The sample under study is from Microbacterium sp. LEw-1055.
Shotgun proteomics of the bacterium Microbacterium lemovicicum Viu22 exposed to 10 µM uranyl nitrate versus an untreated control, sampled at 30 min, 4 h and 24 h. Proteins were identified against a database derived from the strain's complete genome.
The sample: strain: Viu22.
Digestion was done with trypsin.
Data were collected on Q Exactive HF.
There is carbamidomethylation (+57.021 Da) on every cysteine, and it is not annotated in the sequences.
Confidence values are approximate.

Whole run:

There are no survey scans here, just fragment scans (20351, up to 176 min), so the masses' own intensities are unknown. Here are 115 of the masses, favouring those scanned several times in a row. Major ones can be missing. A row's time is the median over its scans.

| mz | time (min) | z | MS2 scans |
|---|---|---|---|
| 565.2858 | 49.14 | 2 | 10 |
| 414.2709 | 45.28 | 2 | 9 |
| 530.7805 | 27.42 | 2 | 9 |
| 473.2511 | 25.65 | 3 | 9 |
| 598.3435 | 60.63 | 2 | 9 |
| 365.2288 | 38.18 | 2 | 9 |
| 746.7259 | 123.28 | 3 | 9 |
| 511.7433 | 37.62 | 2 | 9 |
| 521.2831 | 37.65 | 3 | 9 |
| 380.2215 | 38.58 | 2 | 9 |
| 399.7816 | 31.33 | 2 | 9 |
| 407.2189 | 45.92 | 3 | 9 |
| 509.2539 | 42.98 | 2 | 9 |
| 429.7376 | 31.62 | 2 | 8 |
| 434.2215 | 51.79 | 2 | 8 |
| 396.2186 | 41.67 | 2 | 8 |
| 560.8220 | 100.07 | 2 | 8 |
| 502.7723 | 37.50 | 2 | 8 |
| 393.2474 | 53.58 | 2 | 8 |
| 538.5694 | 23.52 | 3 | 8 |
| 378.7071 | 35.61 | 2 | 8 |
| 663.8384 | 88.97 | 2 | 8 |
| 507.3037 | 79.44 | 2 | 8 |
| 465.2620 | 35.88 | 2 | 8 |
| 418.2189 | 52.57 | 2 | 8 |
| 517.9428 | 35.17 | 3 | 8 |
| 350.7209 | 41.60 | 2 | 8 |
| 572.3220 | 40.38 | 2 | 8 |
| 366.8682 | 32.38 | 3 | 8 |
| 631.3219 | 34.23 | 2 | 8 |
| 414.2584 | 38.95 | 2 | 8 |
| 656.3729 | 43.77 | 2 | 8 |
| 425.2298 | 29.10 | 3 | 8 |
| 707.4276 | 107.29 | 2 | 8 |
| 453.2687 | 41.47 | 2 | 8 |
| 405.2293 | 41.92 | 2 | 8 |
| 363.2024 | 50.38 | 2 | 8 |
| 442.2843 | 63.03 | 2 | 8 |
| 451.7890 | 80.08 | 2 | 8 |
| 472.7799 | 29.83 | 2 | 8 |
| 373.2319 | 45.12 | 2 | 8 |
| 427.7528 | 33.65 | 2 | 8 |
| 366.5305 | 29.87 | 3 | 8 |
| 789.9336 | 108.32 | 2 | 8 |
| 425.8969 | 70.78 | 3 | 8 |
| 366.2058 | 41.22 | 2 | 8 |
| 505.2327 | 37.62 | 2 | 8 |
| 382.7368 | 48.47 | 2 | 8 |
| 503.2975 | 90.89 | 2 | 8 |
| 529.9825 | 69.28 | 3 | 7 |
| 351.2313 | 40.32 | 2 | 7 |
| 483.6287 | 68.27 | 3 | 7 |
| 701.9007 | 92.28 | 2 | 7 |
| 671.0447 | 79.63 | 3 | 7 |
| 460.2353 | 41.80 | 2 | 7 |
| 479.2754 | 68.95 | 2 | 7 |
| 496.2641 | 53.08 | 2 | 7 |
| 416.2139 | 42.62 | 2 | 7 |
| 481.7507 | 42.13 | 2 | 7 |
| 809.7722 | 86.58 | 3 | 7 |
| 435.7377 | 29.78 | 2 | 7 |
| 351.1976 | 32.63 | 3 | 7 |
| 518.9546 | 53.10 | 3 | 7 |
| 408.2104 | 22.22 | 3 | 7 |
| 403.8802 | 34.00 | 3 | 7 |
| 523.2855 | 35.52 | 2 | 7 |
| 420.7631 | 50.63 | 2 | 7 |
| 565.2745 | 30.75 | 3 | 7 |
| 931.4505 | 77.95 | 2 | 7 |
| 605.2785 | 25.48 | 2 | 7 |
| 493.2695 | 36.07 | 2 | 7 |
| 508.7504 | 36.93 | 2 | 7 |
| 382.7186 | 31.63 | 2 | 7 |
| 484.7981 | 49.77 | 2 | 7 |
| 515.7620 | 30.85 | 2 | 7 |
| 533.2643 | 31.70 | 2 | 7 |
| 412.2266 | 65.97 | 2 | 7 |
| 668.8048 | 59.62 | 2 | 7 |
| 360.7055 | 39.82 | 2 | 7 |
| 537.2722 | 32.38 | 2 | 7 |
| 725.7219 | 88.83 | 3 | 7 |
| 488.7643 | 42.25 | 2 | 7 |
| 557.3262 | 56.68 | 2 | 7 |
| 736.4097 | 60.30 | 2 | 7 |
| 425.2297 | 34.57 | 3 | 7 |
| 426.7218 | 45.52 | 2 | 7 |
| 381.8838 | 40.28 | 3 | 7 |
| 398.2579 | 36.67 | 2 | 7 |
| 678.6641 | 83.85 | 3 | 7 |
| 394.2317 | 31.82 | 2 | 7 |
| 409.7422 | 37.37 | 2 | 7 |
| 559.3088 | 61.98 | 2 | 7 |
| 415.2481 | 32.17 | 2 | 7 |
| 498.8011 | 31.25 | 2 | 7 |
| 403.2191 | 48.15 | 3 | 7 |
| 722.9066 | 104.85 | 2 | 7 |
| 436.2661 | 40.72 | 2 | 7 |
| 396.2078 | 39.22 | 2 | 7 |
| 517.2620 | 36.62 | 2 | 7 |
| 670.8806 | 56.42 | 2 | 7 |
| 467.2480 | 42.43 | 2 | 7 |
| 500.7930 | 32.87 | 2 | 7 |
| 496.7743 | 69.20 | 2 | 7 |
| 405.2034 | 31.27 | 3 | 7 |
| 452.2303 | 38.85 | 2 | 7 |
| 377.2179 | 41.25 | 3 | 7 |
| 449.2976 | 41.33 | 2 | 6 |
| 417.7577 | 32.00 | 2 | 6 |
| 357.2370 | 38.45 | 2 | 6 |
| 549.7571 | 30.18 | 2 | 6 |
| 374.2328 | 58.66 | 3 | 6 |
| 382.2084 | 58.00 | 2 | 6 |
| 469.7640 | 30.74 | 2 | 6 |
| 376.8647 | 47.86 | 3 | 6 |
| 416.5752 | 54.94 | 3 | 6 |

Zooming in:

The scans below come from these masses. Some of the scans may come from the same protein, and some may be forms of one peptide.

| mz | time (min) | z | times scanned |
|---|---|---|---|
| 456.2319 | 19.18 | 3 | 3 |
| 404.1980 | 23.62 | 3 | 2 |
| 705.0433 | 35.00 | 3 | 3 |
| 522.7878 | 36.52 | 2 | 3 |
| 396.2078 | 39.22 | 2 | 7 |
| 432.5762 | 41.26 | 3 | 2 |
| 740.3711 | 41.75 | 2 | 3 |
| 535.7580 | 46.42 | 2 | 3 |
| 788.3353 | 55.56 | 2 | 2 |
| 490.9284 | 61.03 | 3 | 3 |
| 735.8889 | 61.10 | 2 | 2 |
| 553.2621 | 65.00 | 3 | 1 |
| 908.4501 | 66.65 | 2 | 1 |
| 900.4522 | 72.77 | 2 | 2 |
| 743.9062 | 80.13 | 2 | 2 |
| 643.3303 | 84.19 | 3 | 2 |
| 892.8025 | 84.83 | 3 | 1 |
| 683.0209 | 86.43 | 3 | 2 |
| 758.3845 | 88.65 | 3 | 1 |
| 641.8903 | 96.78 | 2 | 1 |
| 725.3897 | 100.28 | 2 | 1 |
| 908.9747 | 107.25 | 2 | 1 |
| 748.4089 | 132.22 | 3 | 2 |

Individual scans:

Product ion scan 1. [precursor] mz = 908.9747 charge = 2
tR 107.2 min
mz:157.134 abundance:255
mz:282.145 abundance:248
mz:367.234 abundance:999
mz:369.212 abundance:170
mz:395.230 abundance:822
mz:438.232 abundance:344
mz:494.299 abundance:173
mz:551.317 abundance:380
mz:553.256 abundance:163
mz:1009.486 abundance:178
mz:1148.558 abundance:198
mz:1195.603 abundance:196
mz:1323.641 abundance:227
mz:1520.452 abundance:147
Sequence: (-17.03)-QVAIVGASVNGATLDGSFK (0.90)
Identified fragments: 438.232: y4; 553.256: y5; 1009.486: y10; 1195.603: y12; 1323.641: y14; 282.145: b3; 395.230: b4; 494.299: b5; 551.317: b6; 367.234: a4

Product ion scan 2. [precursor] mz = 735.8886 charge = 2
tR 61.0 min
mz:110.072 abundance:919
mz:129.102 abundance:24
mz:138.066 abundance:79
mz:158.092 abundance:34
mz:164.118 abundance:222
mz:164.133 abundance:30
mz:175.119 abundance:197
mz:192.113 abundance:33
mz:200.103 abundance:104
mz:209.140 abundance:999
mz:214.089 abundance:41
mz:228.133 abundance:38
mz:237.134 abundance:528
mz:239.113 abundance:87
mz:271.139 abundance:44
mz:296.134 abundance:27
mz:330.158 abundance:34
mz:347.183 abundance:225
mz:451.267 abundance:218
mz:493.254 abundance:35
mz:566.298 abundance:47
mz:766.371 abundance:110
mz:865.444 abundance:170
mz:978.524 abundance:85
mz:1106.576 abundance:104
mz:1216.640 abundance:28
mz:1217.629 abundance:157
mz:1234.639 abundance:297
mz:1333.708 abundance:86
Sequence: HVQQLVAEDYLR (0.99)
Protein: a variant or close relative of Isocitrate dehydrogenase [NADP] (NS220_11860, A0A147EVQ0, Microbacterium testaceum)
Identified fragments: 175.119: y1; 451.267: y3; 566.298: y4; 766.371: y6; 865.444: y7; 978.524: y8; 1106.576: y9; 1234.639: y10; 1333.708: y11; 237.134: b2; 493.254: b4; 158.092: y1-NH3; 1216.640: y10-H2O; 1217.629: y10-NH3; 347.183: b3-H2O; 209.140: a2; 228.133: internal VQ; 110.072: imm H

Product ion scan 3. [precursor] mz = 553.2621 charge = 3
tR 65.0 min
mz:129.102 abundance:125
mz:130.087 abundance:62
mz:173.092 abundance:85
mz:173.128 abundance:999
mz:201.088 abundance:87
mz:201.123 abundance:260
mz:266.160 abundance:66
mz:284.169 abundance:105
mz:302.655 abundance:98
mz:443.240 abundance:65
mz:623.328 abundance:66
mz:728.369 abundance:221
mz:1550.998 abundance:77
Sequence: SLAEDADLDPEFAHK (0.60)
Identified fragments: 284.169: y2; 728.369: y6; 201.123: b2; 129.102: y1-H2O; 130.087: y1-NH3; 266.160: y2-H2O; 173.128: a2; 173.092: internal AE-CO; 201.088: internal AE

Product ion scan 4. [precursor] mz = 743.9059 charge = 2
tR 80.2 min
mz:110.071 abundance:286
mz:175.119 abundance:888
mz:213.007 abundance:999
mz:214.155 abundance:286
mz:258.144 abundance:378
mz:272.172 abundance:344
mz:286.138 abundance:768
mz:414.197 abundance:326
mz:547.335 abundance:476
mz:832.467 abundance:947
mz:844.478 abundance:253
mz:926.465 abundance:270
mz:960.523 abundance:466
Sequence: DGLQIQGLDKFPR (0.99)
Identified fragments: 175.119: y1; 272.172: y2; 547.335: y4; 832.467: y7; 960.523: y8; 286.138: b3; 414.197: b4; 258.144: a3

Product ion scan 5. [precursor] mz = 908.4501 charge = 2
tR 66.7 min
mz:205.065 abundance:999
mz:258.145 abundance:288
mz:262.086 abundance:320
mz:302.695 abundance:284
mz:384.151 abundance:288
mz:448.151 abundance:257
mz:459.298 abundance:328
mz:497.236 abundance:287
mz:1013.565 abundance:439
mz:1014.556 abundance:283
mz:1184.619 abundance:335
Sequence: M(+15.99)GGADLAGNPTLQDAIQK (0.90)
Identified fragments: 459.298: y4; 1013.565: y9; 1184.619: y11; 205.065: b2; 262.086: b3; 448.151: b5; 258.145: y2-NH3; 384.151: b5-CH4SO; 497.236: b6-CH4SO

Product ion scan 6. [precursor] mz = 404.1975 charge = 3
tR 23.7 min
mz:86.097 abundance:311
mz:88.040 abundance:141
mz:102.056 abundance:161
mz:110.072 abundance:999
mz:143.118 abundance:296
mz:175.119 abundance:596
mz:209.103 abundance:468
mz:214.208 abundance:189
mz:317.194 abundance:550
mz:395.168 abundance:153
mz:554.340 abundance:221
Sequence: AHEGLADAEAAR (0.90)
Protein: Uncharacterized protein (MTE01_15110, A0A4Y3QJJ1, Microbacterium testaceum)
Identified fragments: 175.119: y1; 317.194: y3; 209.103: b2; 395.168: b4; 86.097: imm L/I; 88.040: imm D; 102.056: imm E; 110.072: imm H

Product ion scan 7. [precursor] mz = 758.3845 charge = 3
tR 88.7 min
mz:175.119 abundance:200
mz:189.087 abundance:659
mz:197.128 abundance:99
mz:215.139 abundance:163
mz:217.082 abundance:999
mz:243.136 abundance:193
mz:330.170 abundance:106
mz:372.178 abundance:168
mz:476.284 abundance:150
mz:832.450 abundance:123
Sequence: SEIEEIANNAVRDNLEVTTR (0.90)
Identified fragments: 175.119: y1; 476.284: y4; 832.450: y7; 217.082: b2; 330.170: b3; 189.087: a2; 215.139: internal EI-CO; 243.136: internal EI; 372.178: internal EIE

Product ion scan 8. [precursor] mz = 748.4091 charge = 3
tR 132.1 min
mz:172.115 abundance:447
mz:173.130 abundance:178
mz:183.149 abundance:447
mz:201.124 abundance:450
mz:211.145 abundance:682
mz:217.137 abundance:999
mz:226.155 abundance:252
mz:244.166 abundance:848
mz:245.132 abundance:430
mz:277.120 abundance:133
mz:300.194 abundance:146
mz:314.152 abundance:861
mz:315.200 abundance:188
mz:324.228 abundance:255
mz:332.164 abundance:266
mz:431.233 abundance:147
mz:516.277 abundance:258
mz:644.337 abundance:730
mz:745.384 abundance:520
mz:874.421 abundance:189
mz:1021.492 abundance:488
Sequence: MLSIVPLLAGGGLFETGAGGSAPK (0.90)
Protein: Isocitrate dehydrogenase [NADP] (NS220_11860, A0A147EVQ0, Microbacterium testaceum)
Identified fragments: 244.166: y2; 315.200: y3; 516.277: y6; 644.337: y8; 745.384: y9; 874.421: y10; 1021.492: y11; 245.132: b2; 332.164: b3; 226.155: y2-H2O; 314.152: b3-H2O; 217.137: a2; 173.130: internal LS-CO; 183.149: internal PL-CO; 201.124: internal LS; 211.145: internal PL; 277.120: internal FE; 300.194: internal SIV; 324.228: internal PLL

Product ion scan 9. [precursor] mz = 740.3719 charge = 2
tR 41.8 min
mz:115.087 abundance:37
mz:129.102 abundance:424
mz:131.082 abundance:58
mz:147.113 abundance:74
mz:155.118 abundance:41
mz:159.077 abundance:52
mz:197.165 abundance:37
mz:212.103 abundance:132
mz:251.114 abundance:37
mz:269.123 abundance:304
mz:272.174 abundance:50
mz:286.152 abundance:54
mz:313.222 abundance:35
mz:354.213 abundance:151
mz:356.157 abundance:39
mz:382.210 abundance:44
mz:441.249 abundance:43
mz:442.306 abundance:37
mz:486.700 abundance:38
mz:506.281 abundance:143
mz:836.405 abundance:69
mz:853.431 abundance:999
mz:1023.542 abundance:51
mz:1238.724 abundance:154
Sequence: SASPNGIPSYPHPR (0.90)
Identified fragments: 272.174: y2; 506.281: y4; 853.431: y7; 1023.542: y9; 159.077: b2; 836.405: y7-NH3; 131.082: a2; 212.103: internal PN; 269.123: internal PNG; 356.157: internal SPNG; 382.210: internal PNGI

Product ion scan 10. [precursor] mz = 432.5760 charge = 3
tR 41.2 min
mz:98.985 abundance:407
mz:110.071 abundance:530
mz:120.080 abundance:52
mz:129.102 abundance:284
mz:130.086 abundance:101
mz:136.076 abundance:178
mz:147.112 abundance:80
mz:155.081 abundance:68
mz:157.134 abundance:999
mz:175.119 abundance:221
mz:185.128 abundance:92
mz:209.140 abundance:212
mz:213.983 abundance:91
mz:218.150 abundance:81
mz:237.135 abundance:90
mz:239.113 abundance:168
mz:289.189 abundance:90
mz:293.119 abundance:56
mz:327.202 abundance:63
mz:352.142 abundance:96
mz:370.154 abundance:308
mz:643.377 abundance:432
Sequence: AIMTHVPGTVAAK (0.90)
Identified fragments: 147.112: y1; 218.150: y2; 289.189: y3; 643.377: y7; 185.128: b2; 129.102: y1-H2O; 130.086: y1-NH3; 157.134: a2; 155.081: internal PG; 209.140: internal HV-CO; 237.135: internal HV; 239.113: internal TH; 352.142: internal MTH-H2O; 370.154: internal MTH; 110.071: imm H

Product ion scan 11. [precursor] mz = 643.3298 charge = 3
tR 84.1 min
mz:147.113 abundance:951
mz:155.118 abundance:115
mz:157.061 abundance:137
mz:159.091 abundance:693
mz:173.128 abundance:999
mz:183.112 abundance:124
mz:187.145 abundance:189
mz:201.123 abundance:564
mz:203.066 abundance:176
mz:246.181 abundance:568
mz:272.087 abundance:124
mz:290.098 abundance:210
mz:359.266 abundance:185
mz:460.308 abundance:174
Sequence: LSSDSAWEHDVQITLVK (0.90)
Identified fragments: 147.113: y1; 246.181: y2; 359.266: y3; 460.308: y4; 201.123: b2; 183.112: b2-H2O; 173.128: a2; 203.066: internal SD; 272.087: internal SSD-H2O; 290.098: internal SSD; 159.091: imm W

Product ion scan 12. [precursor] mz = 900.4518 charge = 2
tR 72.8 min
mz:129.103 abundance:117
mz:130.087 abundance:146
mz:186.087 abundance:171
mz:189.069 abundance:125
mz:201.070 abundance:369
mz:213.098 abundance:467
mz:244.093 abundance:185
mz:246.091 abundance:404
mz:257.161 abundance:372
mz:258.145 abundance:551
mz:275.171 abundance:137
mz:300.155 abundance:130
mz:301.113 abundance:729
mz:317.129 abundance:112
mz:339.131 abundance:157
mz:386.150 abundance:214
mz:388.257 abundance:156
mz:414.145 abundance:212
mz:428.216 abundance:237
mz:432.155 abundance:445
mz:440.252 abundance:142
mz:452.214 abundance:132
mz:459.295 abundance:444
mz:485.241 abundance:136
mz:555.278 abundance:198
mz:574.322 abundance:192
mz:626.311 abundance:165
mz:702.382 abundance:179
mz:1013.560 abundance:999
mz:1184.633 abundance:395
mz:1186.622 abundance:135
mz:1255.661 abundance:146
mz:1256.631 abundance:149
Against scan 5, the neutral mass is about 16.00 Da lighter. Recurring here: that scan's y4, y9 and y11. Moved by the same mass: that scan's b2 to 189.069, b3 to 246.091, b5 to 432.155.
Sequence: MGGADLAGNPTLQDAIQK (0.99)
Identified fragments: 275.171: y2; 388.257: y3; 459.295: y4; 574.322: y5; 702.382: y6; 1013.560: y9; 1184.633: y11; 1255.661: y12; 189.069: b2; 246.091: b3; 317.129: b4; 432.155: b5; 129.103: y1-H2O; 130.087: y1-NH3; 257.161: y2-H2O; 258.145: y2-NH3; 414.145: b5-H2O; 186.087: internal GGA; 244.093: internal QD; 300.155: internal ADL; 301.113: internal GGAD; 428.216: internal LQDA; 440.252: internal PTLQ; 555.278: internal PTLQD

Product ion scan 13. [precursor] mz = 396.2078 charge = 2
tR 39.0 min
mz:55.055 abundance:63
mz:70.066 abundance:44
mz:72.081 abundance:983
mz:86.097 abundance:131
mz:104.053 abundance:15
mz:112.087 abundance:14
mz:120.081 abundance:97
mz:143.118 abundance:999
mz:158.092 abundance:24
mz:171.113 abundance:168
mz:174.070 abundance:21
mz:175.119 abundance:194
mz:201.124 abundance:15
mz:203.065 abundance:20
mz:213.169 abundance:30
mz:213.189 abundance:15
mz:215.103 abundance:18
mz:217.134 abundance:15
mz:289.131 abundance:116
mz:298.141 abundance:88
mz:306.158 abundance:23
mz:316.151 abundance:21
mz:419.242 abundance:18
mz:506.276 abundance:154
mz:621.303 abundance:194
Sequence: AVDSLMR (0.99)
Protein: Small ribosomal subunit protein uS10 (rpsJ, A0A147EWE7, Microbacterium testaceum)
Identified fragments: 175.119: y1; 306.158: y2; 419.242: y3; 506.276: y4; 621.303: y5; 171.113: b2; 158.092: y1-NH3; 289.131: y2-NH3; 143.118: a2; 201.124: internal SL; 203.065: internal DS; 215.103: internal VD; 298.141: internal DSL-H2O; 316.151: internal DSL; 72.081: imm V; 86.097: imm L/I; 104.053: imm M; 112.087: imm R-NH3

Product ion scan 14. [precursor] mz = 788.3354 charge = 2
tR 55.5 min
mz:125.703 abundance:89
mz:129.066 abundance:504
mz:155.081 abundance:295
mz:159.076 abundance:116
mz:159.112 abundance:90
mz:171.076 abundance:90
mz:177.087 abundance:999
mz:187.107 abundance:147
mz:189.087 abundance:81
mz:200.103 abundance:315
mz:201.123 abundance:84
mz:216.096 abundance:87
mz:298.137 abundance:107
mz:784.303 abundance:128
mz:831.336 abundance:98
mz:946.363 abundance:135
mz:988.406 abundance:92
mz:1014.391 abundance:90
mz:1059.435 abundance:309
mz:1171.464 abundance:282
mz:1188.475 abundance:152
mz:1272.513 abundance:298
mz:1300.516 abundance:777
Sequence: no reliable match

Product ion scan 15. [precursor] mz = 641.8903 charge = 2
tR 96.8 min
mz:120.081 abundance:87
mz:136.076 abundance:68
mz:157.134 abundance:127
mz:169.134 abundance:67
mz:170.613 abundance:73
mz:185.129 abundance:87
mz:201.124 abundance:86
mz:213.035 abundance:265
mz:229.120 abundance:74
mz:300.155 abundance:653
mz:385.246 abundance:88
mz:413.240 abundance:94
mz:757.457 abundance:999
Sequence: LADLLPVATLTR (0.90)
Identified fragments: 757.457: y7; 185.129: b2; 300.155: b3; 413.240: b4; 157.134: a2; 385.246: a4; 201.124: internal DL-CO; 229.120: internal DL

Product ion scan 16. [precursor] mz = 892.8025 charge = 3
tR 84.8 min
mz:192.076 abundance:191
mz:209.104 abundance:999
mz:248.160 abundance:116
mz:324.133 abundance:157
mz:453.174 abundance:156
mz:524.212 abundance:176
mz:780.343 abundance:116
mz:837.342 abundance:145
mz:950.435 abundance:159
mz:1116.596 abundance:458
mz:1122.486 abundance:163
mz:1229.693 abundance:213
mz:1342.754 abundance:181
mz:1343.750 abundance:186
Sequence: AHDEANAAGIGDLVLINETRPLSATK (0.90)
Identified fragments: 248.160: y2; 1116.596: y10; 1229.693: y11; 1342.754: y12; 209.104: b2; 324.133: b3; 453.174: b4; 524.212: b5; 837.342: b9; 950.435: b10; 1122.486: b12; 1343.750: y12 iso1

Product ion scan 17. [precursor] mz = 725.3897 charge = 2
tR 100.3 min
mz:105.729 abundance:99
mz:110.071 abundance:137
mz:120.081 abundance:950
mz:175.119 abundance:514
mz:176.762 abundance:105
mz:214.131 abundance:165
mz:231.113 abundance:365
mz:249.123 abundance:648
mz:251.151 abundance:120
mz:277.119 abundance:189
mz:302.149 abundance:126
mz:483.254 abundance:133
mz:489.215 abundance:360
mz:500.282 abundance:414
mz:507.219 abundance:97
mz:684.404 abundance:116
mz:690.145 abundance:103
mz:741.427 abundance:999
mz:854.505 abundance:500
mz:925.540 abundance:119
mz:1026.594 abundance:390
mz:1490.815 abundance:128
Sequence: EFFTAIGAIPVER (0.99)
Identified fragments: 175.119: y1; 500.282: y4; 684.404: y6; 741.427: y7; 854.505: y8; 925.540: y9; 1026.594: y10; 277.119: b2; 483.254: y4-NH3; 507.219: b4-H2O; 249.123: a2; 120.081: imm F

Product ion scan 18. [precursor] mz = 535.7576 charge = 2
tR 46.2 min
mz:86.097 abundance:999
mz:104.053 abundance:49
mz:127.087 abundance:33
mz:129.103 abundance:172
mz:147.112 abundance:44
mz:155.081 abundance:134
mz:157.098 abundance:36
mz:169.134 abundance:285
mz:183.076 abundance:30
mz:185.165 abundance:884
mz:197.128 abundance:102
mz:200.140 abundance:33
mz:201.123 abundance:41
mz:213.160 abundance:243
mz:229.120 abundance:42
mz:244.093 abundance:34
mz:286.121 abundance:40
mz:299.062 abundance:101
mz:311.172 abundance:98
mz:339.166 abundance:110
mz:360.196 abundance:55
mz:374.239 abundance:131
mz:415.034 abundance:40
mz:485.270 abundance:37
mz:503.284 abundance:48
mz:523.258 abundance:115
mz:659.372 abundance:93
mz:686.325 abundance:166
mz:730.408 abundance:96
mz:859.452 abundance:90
Sequence: MGPVYYGGAR (0.90)
Identified fragments: 360.196: y4; 523.258: y5; 686.325: y6; 286.121: b3; 104.053: imm M
Another precursor seems to contribute: LVEAGVENIK (2+, m/z 536.31): 147.112: y1; 213.160: b2; 374.239: y3; 503.284: y4; 659.372: y6; 730.408: y7; 859.452: y8

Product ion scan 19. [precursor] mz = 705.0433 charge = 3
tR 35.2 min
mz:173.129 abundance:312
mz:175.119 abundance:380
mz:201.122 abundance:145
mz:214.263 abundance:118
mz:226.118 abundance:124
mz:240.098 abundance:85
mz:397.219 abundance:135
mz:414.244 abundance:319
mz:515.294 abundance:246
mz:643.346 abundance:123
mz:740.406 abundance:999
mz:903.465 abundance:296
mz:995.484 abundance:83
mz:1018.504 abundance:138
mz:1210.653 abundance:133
Sequence: ISTAGRPIGGGKDYPQTPAAR (0.90)
Identified fragments: 175.119: y1; 414.244: y4; 515.294: y5; 643.346: y6; 740.406: y7; 903.465: y8; 1018.504: y9; 201.122: b2; 1210.653: b13; 397.219: y4-NH3; 173.129: a2; 226.118: internal PQ

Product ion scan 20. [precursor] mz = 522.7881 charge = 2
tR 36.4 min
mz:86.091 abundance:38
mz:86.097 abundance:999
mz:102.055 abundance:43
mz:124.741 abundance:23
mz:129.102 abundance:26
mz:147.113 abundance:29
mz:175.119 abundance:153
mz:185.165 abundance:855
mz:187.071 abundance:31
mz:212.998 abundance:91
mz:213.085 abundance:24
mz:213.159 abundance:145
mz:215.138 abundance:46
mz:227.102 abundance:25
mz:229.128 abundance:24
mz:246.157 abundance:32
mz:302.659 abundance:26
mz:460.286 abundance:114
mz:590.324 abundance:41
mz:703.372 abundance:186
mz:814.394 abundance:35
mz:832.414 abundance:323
Sequence: VIEGGETLAR (0.99)
Identified fragments: 175.119: y1; 246.157: y2; 460.286: y4; 703.372: y7; 832.414: y8; 213.159: b2; 229.128: y2-NH3; 185.165: a2; 187.071: internal EG; 215.138: internal TL; 86.097: imm L/I; 102.055: imm E

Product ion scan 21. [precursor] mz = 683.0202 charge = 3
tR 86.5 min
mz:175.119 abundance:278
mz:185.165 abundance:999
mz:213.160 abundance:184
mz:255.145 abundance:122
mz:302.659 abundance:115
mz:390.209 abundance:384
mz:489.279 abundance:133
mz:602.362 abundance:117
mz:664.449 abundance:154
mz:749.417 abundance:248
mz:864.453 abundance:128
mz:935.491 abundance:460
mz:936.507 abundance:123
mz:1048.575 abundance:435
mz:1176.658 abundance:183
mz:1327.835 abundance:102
Sequence: IVDEGDGGQKLADFLVSQR (0.99)
Identified fragments: 175.119: y1; 390.209: y3; 489.279: y4; 602.362: y5; 749.417: y6; 864.453: y7; 935.491: y8; 1048.575: y9; 1176.658: y10; 213.160: b2; 185.165: a2

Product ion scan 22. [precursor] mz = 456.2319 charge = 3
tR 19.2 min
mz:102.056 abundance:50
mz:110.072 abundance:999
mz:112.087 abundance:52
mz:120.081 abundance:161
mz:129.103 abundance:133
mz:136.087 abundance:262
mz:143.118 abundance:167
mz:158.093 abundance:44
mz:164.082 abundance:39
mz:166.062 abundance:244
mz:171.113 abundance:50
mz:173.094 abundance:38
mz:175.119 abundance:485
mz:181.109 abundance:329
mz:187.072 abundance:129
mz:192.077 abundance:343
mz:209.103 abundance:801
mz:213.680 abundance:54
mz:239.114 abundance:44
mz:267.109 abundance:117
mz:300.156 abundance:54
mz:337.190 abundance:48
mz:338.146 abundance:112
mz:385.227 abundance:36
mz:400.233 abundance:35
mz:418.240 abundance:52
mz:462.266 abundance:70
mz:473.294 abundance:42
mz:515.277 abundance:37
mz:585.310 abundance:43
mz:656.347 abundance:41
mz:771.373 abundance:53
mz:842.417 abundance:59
Compared with scan 6, this peptide measures about 156.10 Da heavier. Shared peaks include that scan's b2 and y1. Moved by the same mass: scan 6's y3 to 473.294 (y4 here).
Sequence: AHEGLADAEAARR (0.90)
Protein: Uncharacterized protein (MTE01_15110, A0A4Y3QJJ1, Microbacterium testaceum)
Identified fragments: 175.119: y1; 473.294: y4; 337.190: y6 2+; 515.277: y10 2+; 209.103: b2; 338.146: b3; 158.093: y1-NH3; 385.227: y3-NH3; 585.310: y5-NH3; 656.347: y6-NH3; 771.373: y7-NH3; 842.417: y8-NH3; 181.109: a2; 143.118: internal GL-CO; 171.113: internal GL; 187.072: internal EG; 239.114: internal HE-CO; 267.109: internal HE; 300.156: internal EGL; 102.056: imm E; 110.072: imm H; 112.087: imm R-NH3

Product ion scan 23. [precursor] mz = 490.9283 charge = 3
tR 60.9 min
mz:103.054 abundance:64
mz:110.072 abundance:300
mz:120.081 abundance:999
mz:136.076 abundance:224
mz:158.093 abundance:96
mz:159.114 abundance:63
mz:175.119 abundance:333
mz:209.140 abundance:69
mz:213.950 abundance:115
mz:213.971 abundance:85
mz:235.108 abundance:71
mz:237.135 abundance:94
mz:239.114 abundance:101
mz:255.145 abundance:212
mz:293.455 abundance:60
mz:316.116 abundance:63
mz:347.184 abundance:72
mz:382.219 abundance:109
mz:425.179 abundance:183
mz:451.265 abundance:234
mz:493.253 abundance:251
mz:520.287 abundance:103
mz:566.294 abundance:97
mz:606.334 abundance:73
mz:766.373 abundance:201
The same neutral mass as scan 2, in a different charge state and at about the same time. Shared peaks include scan 2's b2, b4, y1, y3, y4 and y6.
Sequence: HVQQLVAEDYLR (0.99)
Protein: a variant or close relative of Isocitrate dehydrogenase [NADP] (NS220_11860, A0A147EVQ0, Microbacterium testaceum)
Identified fragments: 175.119: y1; 451.265: y3; 566.294: y4; 766.373: y6; 237.135: b2; 493.253: b4; 606.334: b5; 158.093: y1-NH3; 347.184: b3-H2O; 209.140: a2; 316.116: internal AED; 110.072: imm H; 136.076: imm Y

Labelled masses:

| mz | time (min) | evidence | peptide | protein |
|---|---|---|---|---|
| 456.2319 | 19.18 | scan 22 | AHEGLADAEAARR | Uncharacterized protein (A0A4Y3QJJ1) |
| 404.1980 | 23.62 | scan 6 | AHEGLADAEAAR | Uncharacterized protein (A0A4Y3QJJ1) |
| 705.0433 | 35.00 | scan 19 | ISTAGRPIGGGKDYPQTPAAR | - |
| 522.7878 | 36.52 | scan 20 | VIEGGETLAR | - |
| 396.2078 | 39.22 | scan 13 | AVDSLMR | rpsJ |
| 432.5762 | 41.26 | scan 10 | AIMTHVPGTVAAK | - |
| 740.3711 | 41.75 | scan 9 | SASPNGIPSYPHPR | - |
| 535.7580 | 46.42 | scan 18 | MGPVYYGGAR | - |
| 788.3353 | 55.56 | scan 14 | no label | - |
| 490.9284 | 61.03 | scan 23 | HVQQLVAEDYLR | a variant or close relative of Isocitrate dehydrogenase [NADP] (A0A147EVQ0) |
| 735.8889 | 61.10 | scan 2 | HVQQLVAEDYLR | a variant or close relative of Isocitrate dehydrogenase [NADP] (A0A147EVQ0) |
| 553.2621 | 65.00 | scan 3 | SLAEDADLDPEFAHK (uncertain) | - |
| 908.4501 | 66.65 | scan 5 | M(+15.99)GGADLAGNPTLQDAIQK | - |
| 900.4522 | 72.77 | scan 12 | MGGADLAGNPTLQDAIQK | - |
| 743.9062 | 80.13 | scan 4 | DGLQIQGLDKFPR | - |
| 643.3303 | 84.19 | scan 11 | LSSDSAWEHDVQITLVK | - |
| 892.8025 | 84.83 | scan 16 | AHDEANAAGIGDLVLINETRPLSATK | - |
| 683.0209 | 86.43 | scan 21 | IVDEGDGGQKLADFLVSQR | - |
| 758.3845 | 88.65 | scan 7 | SEIEEIANNAVRDNLEVTTR | - |
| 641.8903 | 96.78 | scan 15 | LADLLPVATLTR | - |
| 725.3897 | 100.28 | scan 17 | EFFTAIGAIPVER | - |
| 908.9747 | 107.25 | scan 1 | (-17.03)-QVAIVGASVNGATLDGSFK | - |
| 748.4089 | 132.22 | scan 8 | MLSIVPLLAGGGLFETGAGGSAPK | Isocitrate dehydrogenase [NADP] (A0A147EVQ0) |

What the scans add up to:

- Scans 2, 8 and 23: 2 peptides of Isocitrate dehydrogenase [NADP] (NS220_11860, A0A147EVQ0, Microbacterium testaceum) or of its close relatives.
- Scans 6 and 22: 2 peptides of Uncharacterized protein (MTE01_15110, A0A4Y3QJJ1, Microbacterium testaceum). These scans cover residues 36-48 of its 357 residues.